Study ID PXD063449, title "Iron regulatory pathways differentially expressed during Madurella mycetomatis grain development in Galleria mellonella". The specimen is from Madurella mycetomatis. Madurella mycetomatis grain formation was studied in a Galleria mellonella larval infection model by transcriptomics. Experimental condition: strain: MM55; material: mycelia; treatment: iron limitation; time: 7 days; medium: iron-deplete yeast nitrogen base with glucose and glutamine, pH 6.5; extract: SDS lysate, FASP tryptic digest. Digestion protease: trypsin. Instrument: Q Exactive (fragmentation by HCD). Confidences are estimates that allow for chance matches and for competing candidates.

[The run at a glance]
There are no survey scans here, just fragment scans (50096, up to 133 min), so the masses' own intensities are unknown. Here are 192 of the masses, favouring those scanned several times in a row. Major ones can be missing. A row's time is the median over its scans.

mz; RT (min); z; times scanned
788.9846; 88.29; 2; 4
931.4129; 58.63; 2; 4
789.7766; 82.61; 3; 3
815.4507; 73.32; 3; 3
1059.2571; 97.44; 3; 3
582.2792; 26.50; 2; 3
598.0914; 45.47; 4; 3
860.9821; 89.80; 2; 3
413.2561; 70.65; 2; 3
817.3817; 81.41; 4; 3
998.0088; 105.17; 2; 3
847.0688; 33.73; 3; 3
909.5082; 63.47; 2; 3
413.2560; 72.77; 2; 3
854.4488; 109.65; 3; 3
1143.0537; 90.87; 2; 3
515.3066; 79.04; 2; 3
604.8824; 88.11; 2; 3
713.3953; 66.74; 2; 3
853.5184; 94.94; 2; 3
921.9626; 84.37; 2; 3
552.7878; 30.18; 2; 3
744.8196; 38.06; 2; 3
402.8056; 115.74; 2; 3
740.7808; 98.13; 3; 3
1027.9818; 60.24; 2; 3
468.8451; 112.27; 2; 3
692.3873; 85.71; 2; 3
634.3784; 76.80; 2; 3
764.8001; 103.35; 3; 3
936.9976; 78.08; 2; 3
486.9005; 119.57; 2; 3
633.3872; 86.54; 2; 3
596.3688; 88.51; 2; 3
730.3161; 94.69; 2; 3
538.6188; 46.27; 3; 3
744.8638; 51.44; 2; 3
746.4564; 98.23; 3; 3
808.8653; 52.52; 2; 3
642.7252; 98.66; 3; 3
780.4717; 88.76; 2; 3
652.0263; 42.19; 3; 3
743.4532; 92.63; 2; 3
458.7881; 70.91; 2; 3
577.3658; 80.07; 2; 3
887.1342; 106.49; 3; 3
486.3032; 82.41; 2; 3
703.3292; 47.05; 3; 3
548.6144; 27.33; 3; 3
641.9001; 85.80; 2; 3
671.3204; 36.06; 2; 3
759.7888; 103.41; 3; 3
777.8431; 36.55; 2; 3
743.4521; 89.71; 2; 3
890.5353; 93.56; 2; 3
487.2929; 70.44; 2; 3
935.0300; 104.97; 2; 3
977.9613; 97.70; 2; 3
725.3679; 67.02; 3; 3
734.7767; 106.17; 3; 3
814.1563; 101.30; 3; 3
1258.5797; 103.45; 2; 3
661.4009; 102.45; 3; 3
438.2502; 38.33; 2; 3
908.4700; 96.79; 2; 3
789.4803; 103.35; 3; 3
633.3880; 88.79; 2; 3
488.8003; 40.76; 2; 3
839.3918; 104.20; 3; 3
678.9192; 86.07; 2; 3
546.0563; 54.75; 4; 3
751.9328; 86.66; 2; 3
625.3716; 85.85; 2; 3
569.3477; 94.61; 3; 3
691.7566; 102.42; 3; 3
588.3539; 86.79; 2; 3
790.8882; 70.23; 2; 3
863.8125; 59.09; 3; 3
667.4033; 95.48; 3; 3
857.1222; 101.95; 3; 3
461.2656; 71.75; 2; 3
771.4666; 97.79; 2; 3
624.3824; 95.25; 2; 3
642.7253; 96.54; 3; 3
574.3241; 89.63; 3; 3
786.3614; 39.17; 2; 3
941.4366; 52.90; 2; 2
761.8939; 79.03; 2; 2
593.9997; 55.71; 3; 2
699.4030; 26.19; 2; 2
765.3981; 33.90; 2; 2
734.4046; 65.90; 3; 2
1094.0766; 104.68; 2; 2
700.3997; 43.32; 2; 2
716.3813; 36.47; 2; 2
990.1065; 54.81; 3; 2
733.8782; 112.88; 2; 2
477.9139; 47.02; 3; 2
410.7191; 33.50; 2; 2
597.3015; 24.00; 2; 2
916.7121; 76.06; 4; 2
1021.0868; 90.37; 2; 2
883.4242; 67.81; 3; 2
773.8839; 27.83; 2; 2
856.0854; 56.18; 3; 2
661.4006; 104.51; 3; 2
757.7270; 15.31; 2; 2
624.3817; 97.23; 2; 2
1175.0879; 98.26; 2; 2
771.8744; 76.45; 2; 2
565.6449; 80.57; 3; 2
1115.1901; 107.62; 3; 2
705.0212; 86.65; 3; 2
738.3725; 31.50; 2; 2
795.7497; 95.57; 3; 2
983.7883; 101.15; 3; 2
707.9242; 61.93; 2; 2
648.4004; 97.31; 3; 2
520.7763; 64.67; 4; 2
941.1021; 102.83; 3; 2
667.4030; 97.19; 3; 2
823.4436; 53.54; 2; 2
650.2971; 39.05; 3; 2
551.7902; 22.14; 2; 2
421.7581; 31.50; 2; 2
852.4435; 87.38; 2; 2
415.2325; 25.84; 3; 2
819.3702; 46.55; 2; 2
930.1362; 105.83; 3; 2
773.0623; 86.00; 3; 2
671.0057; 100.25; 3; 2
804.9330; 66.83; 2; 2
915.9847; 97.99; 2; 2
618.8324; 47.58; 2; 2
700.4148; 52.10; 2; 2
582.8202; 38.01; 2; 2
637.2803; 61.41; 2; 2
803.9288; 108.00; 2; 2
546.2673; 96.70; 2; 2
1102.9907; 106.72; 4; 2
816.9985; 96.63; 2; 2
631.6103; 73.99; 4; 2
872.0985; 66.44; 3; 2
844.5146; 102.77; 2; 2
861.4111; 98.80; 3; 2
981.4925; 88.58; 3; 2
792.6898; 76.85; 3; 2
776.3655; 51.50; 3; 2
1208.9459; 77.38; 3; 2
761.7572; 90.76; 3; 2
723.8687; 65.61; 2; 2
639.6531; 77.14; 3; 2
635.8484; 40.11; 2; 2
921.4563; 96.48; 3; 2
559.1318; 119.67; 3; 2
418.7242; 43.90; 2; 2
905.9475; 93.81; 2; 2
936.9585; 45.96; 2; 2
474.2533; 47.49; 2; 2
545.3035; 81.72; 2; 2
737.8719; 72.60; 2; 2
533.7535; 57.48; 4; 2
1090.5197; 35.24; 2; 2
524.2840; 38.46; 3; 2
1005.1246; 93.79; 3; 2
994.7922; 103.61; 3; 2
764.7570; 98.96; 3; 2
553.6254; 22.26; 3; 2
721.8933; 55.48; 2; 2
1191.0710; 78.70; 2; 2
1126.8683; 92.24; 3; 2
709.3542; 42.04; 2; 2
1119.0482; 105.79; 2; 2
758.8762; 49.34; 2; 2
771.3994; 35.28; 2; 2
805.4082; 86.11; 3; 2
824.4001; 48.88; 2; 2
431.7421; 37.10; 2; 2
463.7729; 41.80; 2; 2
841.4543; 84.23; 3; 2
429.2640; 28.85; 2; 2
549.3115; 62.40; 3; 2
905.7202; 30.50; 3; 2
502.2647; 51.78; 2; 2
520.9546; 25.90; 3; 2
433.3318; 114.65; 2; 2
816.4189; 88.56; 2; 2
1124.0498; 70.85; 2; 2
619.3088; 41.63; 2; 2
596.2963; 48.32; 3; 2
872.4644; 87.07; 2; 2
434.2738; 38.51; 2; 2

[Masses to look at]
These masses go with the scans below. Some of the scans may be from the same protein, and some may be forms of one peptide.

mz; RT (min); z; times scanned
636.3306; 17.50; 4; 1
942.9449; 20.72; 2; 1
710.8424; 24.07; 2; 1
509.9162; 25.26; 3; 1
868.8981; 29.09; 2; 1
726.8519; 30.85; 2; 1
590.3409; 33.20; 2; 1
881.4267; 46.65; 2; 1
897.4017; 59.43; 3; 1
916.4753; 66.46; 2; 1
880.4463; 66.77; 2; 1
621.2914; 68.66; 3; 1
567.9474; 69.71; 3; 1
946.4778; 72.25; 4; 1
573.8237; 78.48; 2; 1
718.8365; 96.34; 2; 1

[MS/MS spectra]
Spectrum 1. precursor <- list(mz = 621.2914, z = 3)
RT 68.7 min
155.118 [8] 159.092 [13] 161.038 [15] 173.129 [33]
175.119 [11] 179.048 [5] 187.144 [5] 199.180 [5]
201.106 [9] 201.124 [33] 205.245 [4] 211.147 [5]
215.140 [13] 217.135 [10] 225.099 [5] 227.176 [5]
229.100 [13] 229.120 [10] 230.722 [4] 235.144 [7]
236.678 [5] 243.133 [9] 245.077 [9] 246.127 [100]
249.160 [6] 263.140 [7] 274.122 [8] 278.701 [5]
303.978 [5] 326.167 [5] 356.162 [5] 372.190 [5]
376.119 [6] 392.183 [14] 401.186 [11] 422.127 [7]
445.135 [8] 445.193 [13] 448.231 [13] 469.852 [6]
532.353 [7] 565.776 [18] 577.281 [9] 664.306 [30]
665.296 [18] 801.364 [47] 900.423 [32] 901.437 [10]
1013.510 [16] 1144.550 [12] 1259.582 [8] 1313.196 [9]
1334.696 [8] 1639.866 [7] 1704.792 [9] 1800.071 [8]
Assigned peaks: y1 +R at 175.119; y3 +WS at 448.231; y5 +SE at 664.306; y6 +H at 801.364; y6++ at 401.186; y7 +V at 900.423; y8 +L at 1013.510; y9 +M at 1144.550; y10 +D at 1259.582; b2 +C(+57.02)I at 274.122; y6-H2O++ at 392.183; a2 at 246.127; int(IS-CO) at 173.129; int(IS) at 201.124; int(LE-CO) at 215.140; int(HS) at 225.099; int(LE) at 243.133; int(ED) at 245.077; int(EDM) at 376.119; int(SLED) at 445.193; imm(W) at 159.092
Possible identities:
- C(+57.02)ISLEDMLVHSEWSR 0.99
Source protein: Mitochondrial import inner membrane translocase subunit TIM50 (MMYC01_200612, A0A175WH51)

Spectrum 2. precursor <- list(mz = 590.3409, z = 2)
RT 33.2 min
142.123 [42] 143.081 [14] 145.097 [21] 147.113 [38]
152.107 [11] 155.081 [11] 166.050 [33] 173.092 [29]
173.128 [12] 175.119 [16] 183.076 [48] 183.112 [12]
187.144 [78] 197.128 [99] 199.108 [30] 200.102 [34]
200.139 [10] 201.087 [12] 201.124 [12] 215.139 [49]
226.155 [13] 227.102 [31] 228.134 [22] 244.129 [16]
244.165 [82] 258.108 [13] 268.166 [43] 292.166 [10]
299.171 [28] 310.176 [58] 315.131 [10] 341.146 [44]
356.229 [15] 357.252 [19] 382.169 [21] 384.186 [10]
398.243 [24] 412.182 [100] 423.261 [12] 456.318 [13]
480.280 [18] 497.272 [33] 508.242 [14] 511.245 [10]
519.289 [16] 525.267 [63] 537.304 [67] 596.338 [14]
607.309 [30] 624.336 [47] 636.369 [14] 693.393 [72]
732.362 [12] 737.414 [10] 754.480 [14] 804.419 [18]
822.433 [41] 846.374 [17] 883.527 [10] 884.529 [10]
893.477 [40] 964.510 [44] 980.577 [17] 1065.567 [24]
Assigned peaks: y1 +K at 147.113; y2 +P at 244.165; y3 +L at 357.252; y4 +V at 456.318; y7 +NAI at 754.480; y8 +E at 883.527; y9 +P at 980.577; b2 +AQ at 200.102; y2-H2O at 226.155; b2-NH3 at 183.076; y8 iso1 at 884.529
Possible identities:
- AQPENAIVLPK 0.90
Source protein: Mitochondrial import inner membrane translocase subunit TIM50 (MMYC01_200612, A0A175WH51)
Further peaks fit a co-eluting peptide: ITAAEGVGGLYK (2+), giving b2 at 215.139; y2 at 310.176; y3 at 423.261; y4 at 480.280; y5 at 537.304; y6 at 636.369; y7 at 693.393; y8 at 822.433; y9 at 893.477; y10 at 964.510

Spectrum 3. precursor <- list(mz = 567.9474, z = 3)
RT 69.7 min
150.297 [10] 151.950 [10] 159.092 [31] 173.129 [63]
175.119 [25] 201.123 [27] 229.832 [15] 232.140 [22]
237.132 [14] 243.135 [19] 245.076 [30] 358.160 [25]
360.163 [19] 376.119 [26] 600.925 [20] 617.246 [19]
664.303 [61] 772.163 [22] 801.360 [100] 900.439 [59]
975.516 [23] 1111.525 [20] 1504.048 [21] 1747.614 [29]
Relative to scan 1, the neutral mass is about 160.03 Da lighter. The peaks in common include that scan's y1, y5, y6 and y7.
Assigned peaks: y1 +R at 175.119; y5 at 664.303; y6 +H at 801.360; y7 +V at 900.439; b2 +IS at 201.123; a2 at 173.129; int(VH) at 237.132; int(LE) at 243.135; int(ED) at 245.076; int(LED) at 358.160; int(EDM) at 376.119; imm(W) at 159.092
Possible identities:
- ISLEDMLVHSEWSR 0.90
Source protein: Mitochondrial import inner membrane translocase subunit TIM50 (MMYC01_200612, A0A175WH51)

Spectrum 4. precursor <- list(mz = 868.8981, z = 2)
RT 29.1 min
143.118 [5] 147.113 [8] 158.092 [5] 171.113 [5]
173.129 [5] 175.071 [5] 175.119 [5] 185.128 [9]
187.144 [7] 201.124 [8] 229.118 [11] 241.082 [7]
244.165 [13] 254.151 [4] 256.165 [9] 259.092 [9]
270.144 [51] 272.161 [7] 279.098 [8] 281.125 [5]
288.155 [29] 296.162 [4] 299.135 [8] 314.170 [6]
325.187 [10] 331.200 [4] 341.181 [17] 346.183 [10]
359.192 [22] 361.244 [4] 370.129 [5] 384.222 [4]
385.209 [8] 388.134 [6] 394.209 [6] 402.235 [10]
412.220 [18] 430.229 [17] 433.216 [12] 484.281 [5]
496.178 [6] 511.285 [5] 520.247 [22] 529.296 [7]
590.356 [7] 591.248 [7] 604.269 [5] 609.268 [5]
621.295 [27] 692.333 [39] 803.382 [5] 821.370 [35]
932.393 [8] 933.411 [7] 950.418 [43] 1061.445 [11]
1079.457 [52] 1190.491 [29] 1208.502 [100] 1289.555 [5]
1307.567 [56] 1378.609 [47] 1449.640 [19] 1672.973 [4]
Assigned peaks: y1 +R at 175.119; y4 +GGG at 346.183; y5 +S at 433.216; y6 +S at 520.247; y7 +T at 621.295; y8 +A at 692.333; y9 +E at 821.370; y10 +E at 950.418; y11 +E at 1079.457; y12 +E at 1208.502; y13 +V at 1307.567; y14 +A at 1378.609; y15 +A at 1449.640; b2 +SS at 175.071; b3 +L at 288.155; b4 +A at 359.192; b5 +A at 430.229; b6 +V at 529.296; y1-NH3 at 158.092; y7-NH3 at 604.269; y11-H2O at 1061.445; y12-H2O at 1190.491; y13-H2O at 1289.555; b3-H2O at 270.144; b4-H2O at 341.181; b5-H2O at 412.220; b6-H2O at 511.285; a4 at 331.200; a5 at 402.235; int(AV-CO) at 143.118; int(AV) at 171.113; int(SL-CO) at 173.129; int(LA) at 185.128; int(SL) at 201.124; int(VE) at 229.118; int(EE-H2O) at 241.082; int(SLA-H2O) at 254.151; int(LAA) at 256.165; int(EE) at 259.092; int(SLA) at 272.161; int(EEE) at 388.134
Possible identities:
- SSLAAVEEEEATSSGGGR 0.99
Source protein: Mitochondrial import inner membrane translocase subunit TIM50 (MMYC01_200612, A0A175WH51)

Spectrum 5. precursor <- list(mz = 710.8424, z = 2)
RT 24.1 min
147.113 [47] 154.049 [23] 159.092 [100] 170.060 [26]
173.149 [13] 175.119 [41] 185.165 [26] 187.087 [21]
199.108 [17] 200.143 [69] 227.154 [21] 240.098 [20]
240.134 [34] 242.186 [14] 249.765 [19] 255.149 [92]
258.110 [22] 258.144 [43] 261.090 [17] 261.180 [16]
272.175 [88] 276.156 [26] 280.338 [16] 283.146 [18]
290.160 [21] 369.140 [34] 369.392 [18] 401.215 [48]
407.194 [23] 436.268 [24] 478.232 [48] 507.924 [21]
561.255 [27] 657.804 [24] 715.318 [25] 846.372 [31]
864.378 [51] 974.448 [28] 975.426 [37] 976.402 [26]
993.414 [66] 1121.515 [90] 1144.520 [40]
Assigned peaks: y1 +K at 147.113; y2 +E at 276.156; y3 +M at 407.194; y4 +A at 478.232; y7 +EQE at 864.378; y8 +E at 993.414; y9 +K at 1121.515; y9++ at 561.255; y2-H2O at 258.144; y7-H2O at 846.372; y8-NH3 at 976.402; a2 at 272.175; int(EQ-H2O) at 240.098; int(LK) at 242.186; int(EQ) at 258.110; int(ME) at 261.090; imm(W) at 159.092
Possible identities:
- WLKEEQEAMEK 0.99
Source protein: Mitochondrial import inner membrane translocase subunit TIM50 (MMYC01_200612, A0A175WH51)

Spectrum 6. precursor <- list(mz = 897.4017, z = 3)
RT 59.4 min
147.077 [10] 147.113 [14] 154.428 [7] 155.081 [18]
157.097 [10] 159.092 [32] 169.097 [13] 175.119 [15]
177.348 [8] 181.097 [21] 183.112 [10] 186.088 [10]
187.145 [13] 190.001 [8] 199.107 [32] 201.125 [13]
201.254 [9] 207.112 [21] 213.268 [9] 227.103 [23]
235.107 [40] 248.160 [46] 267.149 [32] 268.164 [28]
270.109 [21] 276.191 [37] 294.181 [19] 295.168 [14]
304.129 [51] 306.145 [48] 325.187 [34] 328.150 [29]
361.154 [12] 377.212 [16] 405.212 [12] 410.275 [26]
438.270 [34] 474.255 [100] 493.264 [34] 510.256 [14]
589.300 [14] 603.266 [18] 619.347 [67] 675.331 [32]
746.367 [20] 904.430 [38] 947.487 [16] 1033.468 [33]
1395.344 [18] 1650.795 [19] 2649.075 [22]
Assigned peaks: y1 +K at 147.113; y2 +T at 248.160; y4 +PE at 474.255; y6 +SN at 675.331; y7 +A at 746.367; y9 +GT at 904.430; b3-H2O at 304.129; a2 at 147.077; int(PET) at 328.150; imm(W) at 159.092
Possible identities:
- SSFFGWFRPAEEN(+0.98)TEGTASNPETK 0.85
Source protein: Mitochondrial import inner membrane translocase subunit TIM50 (MMYC01_200612, A0A175WH51)

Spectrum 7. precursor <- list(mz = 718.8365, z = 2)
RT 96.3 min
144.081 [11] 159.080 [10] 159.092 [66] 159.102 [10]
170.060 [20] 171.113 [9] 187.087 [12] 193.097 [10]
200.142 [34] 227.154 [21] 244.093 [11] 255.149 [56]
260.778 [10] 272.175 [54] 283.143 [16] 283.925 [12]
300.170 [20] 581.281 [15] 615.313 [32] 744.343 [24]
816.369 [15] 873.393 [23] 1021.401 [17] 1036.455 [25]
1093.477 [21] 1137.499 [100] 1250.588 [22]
Assigned peaks: y9 at 1137.499; y10 +L at 1250.588; b2 +WL at 300.170; y7-CH4SO at 816.369; a2 at 272.175; imm(W) at 159.092
Possible identities:
- WLKEEQEAM(+15.99)EK 0.60
Source protein: Mitochondrial import inner membrane translocase subunit TIM50 (MMYC01_200612, A0A175WH51), if the peptide is right

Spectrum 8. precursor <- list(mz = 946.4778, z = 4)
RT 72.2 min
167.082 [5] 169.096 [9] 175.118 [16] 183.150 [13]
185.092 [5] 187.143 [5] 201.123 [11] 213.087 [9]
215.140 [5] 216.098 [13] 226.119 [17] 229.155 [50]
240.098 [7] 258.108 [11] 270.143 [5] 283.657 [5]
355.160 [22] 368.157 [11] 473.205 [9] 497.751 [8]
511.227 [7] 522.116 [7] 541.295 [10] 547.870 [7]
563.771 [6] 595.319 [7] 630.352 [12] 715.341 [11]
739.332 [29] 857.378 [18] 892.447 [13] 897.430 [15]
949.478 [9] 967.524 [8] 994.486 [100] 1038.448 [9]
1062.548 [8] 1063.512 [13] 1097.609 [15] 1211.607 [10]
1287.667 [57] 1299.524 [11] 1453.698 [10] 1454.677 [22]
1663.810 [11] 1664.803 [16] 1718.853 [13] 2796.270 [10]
Assigned peaks: y1 +R at 175.118; y7 at 897.430; y8 +P at 994.486; y8++ at 497.751; y15 at 1718.853; b2 +SQ at 216.098; b4 +QE at 473.205; b7 +QQQ at 857.378; int(PQE) at 355.160; int(PDLSK) at 541.295
Possible identities:
- SQQEQQQPQEPTPDLSKLPDLTQGIPSTLEYER via the M+2 peak 0.60
Source protein: Mitochondrial import inner membrane translocase subunit TIM50 (MMYC01_200612, A0A175WH51), if the peptide is right

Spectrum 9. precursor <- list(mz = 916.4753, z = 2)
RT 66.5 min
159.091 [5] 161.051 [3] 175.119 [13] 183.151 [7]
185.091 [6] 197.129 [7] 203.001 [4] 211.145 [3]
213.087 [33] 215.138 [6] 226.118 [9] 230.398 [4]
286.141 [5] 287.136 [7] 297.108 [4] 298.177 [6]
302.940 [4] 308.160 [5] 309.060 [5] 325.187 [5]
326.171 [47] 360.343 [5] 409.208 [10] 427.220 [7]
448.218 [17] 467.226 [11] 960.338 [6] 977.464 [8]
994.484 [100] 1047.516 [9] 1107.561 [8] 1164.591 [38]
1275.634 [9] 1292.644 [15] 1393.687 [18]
Assigned peaks: y1 +R at 175.119; y3 +YE at 467.226; y8 at 994.484; y9 +I at 1107.561; y10 +G at 1164.591; y11 +Q at 1292.644; y12 +T at 1393.687; b2 +LP at 211.145; b3 +D at 326.171; y2-NH3 at 287.136; y8-NH3 at 977.464; y11-NH3 at 1275.634; b3-H2O at 308.160; a2 at 183.151; a3 at 298.177; int(PS) at 185.091; int(LT-H2O) at 197.129; int(PD) at 213.087; int(LT) at 215.138; int(PST) at 286.141; int(PDLT) at 427.220
Possible identities:
- LPDLTQGIPSTLEYER 0.99
Source protein: Mitochondrial import inner membrane translocase subunit TIM50 (MMYC01_200612, A0A175WH51)

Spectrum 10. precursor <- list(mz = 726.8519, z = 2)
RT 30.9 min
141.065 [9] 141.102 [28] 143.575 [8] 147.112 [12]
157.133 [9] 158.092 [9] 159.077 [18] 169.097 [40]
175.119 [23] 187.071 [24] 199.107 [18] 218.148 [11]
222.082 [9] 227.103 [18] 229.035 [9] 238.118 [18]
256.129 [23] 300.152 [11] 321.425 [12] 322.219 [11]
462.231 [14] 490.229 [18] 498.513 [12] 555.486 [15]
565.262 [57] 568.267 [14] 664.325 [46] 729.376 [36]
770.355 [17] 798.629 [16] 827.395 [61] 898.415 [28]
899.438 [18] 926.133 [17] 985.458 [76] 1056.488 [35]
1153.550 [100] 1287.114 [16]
Assigned peaks: y1 +R at 175.119; y5 at 565.262; y6 +V at 664.325; y7 +Y at 827.395; y8 +A at 898.415; y9 +S at 985.458; y10 +A at 1056.488; y11 +P at 1153.550; b2 +GE at 187.071; b3 +L at 300.152; y1-NH3 at 158.092; y11-H2O++ at 568.267; a2 at 159.077; int(PA-CO) at 141.102; int(PA) at 169.097; int(PAS-H2O) at 238.118; int(PAS) at 256.129; int(PASAY) at 490.229
Possible identities:
- GELPASAYVSSSER 0.99
Source protein: Mitochondrial import inner membrane translocase subunit TIM50 (MMYC01_200612, A0A175WH51)

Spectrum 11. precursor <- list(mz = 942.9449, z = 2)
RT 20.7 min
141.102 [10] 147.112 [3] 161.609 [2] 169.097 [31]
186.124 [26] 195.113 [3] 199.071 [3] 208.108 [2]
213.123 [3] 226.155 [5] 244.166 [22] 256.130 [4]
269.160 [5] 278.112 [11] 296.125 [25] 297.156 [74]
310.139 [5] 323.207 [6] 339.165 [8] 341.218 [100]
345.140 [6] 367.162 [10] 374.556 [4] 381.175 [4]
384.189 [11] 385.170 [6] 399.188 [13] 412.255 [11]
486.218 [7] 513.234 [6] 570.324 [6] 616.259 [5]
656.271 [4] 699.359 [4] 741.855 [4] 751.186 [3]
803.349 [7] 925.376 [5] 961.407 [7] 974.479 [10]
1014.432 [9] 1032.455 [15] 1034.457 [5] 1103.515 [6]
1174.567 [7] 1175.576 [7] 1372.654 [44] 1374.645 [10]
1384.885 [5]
Assigned peaks: y1 +K at 147.112; y2 +P at 244.166; y3 +P at 341.218; y4 +A at 412.255; y6 +SA at 570.324; y7 +E at 699.359; y10 +SST at 974.479; y11 +E at 1103.515; y12 +A at 1174.567; y14 +PT at 1372.654; b4 at 385.170; b5 +Q at 513.234; y2-H2O at 226.155; y3-H2O at 323.207; y15-H2O++ at 741.855; b2-H2O at 199.071; b3-H2O at 296.125; b4-H2O at 367.162; int(PA-CO) at 141.102; int(PA) at 169.097; int(PP) at 195.113; int(SPA) at 256.130; int(PAQ) at 297.156; int(SPAQ) at 384.189; int(PTAE) at 399.188; int(PTAES) at 486.218; y12 iso1 at 1175.576
Possible identities:
- ESPAQPTAESSTESAAPPK 0.99
Source protein: Mitochondrial import inner membrane translocase subunit TIM50 (MMYC01_200612, A0A175WH51)

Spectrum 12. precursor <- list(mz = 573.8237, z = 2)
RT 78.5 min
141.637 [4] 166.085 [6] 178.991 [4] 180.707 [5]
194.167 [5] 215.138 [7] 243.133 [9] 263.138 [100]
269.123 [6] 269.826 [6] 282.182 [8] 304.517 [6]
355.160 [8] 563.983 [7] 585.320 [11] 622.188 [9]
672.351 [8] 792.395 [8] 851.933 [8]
Assigned peaks: y1 +F at 166.085; y2 +P at 263.138; b5 at 585.320; b6 +S at 672.351; b3-H2O at 355.160; int(EL-CO) at 215.138; int(EL) at 243.133
Possible identities:
- DKELVSLVPF 0.85
Source protein: Mitochondrial import inner membrane translocase subunit TIM50 (MMYC01_200612, A0A175WH51)

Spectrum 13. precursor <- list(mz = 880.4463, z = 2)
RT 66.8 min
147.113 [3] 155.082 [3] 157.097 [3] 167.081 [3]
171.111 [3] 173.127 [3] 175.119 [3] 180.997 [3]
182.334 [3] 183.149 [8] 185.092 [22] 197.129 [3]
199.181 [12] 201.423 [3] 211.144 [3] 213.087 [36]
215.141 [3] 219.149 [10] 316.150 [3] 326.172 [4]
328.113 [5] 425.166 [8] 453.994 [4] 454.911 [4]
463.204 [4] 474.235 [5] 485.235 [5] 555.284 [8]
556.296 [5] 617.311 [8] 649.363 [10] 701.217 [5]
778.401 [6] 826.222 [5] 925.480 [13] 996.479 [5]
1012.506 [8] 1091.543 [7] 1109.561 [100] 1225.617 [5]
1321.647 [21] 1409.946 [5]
Assigned peaks: y5 at 649.363; y6 +E at 778.401; y7 +F at 925.480; y8 +S at 1012.506; y9 +P at 1109.561; y9++ at 555.284; y11 +PD at 1321.647; y2-H2O at 215.141; y9-H2O at 1091.543; a2 at 199.181; int(PS-CO) at 157.097; int(PS-H2O) at 167.081; int(LP-CO) at 183.149; int(PS) at 185.092; int(LP) at 211.144; int(PD) at 213.087; int(LPD) at 326.172; int(DPD) at 328.113; int(PDPD) at 425.166
Possible identities:
- LLPDPDPSFERPYTL 0.90
Source protein: Mitochondrial import inner membrane translocase subunit TIM50 (MMYC01_200612, A0A175WH51)

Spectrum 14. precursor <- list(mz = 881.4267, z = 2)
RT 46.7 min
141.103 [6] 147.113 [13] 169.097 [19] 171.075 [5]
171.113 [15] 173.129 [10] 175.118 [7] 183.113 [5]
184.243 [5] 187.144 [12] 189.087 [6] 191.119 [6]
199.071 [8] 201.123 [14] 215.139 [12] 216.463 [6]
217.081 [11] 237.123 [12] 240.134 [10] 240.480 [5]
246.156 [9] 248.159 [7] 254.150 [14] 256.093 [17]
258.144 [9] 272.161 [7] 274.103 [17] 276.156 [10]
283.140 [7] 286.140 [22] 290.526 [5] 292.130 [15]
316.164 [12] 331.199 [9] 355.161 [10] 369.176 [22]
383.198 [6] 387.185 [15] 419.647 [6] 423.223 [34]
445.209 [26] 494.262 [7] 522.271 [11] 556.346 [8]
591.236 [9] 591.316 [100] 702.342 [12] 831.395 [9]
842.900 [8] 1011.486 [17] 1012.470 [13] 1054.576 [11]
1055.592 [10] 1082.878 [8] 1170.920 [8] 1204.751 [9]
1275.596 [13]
Assigned peaks: y1 +K at 147.113; y2 +E at 276.156; y3 +F at 423.223; y4 +A at 494.262; y5 +P at 591.316; y8 +YQE at 1011.486; y10 +TY at 1275.596; b2 +LG at 171.113; b3 +D at 286.140; b4 +T at 387.185; y6-H2O at 702.342; y7-NH3 at 831.395; b4-H2O at 369.176; a3 at 258.144; int(PA-CO) at 141.103; int(PA) at 169.097; int(TV-CO) at 173.129; int(TV-H2O) at 183.113; int(DT-CO) at 189.087; int(DT-H2O) at 199.071; int(TV) at 201.123; int(DT) at 217.081; int(GDT-H2O) at 256.093; int(GDT) at 274.103; int(YQ) at 292.130; int(PAF) at 316.164; int(QEP) at 355.161; int(EPAF) at 445.209
Possible identities:
- LGDTVTYYQEPAFEK via the M+1 peak 0.99
Source protein: Mitochondrial import inner membrane translocase subunit TIM50 (MMYC01_200612, A0A175WH51)

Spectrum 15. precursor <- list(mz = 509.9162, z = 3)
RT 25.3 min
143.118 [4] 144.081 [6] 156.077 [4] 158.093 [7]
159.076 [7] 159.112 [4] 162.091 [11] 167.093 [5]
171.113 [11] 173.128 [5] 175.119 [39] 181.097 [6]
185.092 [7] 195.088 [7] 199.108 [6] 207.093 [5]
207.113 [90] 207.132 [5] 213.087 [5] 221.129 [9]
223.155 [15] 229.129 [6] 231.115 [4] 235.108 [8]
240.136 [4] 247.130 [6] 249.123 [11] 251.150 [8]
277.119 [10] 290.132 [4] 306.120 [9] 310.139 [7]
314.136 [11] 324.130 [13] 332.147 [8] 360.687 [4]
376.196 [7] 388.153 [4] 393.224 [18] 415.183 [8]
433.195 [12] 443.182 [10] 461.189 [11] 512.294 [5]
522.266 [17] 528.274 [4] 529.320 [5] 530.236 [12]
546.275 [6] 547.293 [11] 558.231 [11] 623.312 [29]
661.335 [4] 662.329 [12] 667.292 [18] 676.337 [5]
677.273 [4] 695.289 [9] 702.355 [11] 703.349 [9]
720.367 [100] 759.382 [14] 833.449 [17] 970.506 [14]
Assigned peaks: y1 +R at 175.119; y3 +FA at 393.224; y4 +E at 522.266; y5 +T at 623.312; y6 +P at 720.367; y6++ at 360.687; y7 +I at 833.449; y8 +H at 970.506; b2 +SF at 235.108; b5 +EGH at 558.231; b6 +H at 695.289; y1-NH3 at 158.093; y2-NH3 at 229.129; y3-NH3 at 376.196; y6-H2O at 702.355; b6-H2O at 677.273; a2 at 207.113; a5 at 530.236; a6 at 667.292; int(GH-CO) at 167.093; int(PT-CO) at 171.113; int(PT-H2O) at 181.097; int(GH) at 195.088; int(PT) at 199.108; int(HI-CO) at 223.155; int(FE-CO) at 249.123; int(HI) at 251.150; int(FE) at 277.119; int(EGH-H2O) at 306.120; int(EGH) at 324.130; int(GHH) at 332.147; int(EGHH) at 461.189
Possible identities:
- SFEGHHIPTEFAR 0.99
Source protein: Mitochondrial import inner membrane translocase subunit TIM50 (MMYC01_200612, A0A175WH51)

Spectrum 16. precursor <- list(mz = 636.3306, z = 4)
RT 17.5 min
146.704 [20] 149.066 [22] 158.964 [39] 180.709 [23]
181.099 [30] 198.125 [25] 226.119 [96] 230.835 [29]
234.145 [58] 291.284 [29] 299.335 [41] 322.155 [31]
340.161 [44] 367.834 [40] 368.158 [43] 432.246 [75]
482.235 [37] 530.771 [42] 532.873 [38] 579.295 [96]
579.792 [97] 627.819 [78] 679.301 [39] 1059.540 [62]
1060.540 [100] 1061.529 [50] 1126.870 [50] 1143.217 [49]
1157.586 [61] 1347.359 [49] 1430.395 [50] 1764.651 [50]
Assigned peaks: y2 +SK at 234.145; y4 +PT at 432.246; y10++ at 482.235; y11 +P at 1060.540; y11++ at 530.771; y12 +P at 1157.586; y12++ at 579.295; y13++ +P at 627.819; int(PQN) at 340.161; y12++ iso1 at 579.792
Possible identities:
- TKPQNAAQKPSHPPPNSSAATPTSK 0.90
Source protein: Mitochondrial import inner membrane translocase subunit TIM50 (MMYC01_200612, A0A175WH51)

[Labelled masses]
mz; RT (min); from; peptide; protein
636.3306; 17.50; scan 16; TKPQNAAQKPSHPPPNSSAATPTSK; Mitochondrial import inner membrane translocase subunit TIM50 (A0A175WH51)
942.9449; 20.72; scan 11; ESPAQPTAESSTESAAPPK; Mitochondrial import inner membrane translocase subunit TIM50 (A0A175WH51)
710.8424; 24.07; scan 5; WLKEEQEAMEK; Mitochondrial import inner membrane translocase subunit TIM50 (A0A175WH51)
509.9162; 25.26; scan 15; SFEGHHIPTEFAR; Mitochondrial import inner membrane translocase subunit TIM50 (A0A175WH51)
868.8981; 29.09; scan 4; SSLAAVEEEEATSSGGGR; Mitochondrial import inner membrane translocase subunit TIM50 (A0A175WH51)
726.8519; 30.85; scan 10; GELPASAYVSSSER; Mitochondrial import inner membrane translocase subunit TIM50 (A0A175WH51)
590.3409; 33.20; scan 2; AQPENAIVLPK; Mitochondrial import inner membrane translocase subunit TIM50 (A0A175WH51)
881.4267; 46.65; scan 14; LGDTVTYYQEPAFEK via the M+1 peak; Mitochondrial import inner membrane translocase subunit TIM50 (A0A175WH51)
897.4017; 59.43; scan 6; SSFFGWFRPAEEN(+0.98)TEGTASNPETK; Mitochondrial import inner membrane translocase subunit TIM50 (A0A175WH51)
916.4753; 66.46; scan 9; LPDLTQGIPSTLEYER; Mitochondrial import inner membrane translocase subunit TIM50 (A0A175WH51)
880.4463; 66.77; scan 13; LLPDPDPSFERPYTL; Mitochondrial import inner membrane translocase subunit TIM50 (A0A175WH51)
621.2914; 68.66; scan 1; C(+57.02)ISLEDMLVHSEWSR; Mitochondrial import inner membrane translocase subunit TIM50 (A0A175WH51)
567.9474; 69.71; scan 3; ISLEDMLVHSEWSR; Mitochondrial import inner membrane translocase subunit TIM50 (A0A175WH51)
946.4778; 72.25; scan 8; SQQEQQQPQEPTPDLSKLPDLTQGIPSTLEYER via the M+2 peak (uncertain); Mitochondrial import inner membrane translocase subunit TIM50 (A0A175WH51), if the peptide is right
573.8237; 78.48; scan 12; DKELVSLVPF; Mitochondrial import inner membrane translocase subunit TIM50 (A0A175WH51)
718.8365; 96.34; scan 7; WLKEEQEAM(+15.99)EK (uncertain); Mitochondrial import inner membrane translocase subunit TIM50 (A0A175WH51), if the peptide is right

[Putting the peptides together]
- Scans 1, 2, 3, 4, 5, 6, 9, 10, 11, 12, 13, 14, 15 and 16: 14 peptides of Mitochondrial import inner membrane translocase subunit TIM50 (MMYC01_200612, A0A175WH51). These scans cover residues 50-74, 78-96, 114-129, 136-153, 156-169, 225-269, 360-370, 377-386, 404-416, 501-511 and 522-545 of its 548 residues. Scans 7 and 8 may belong here too.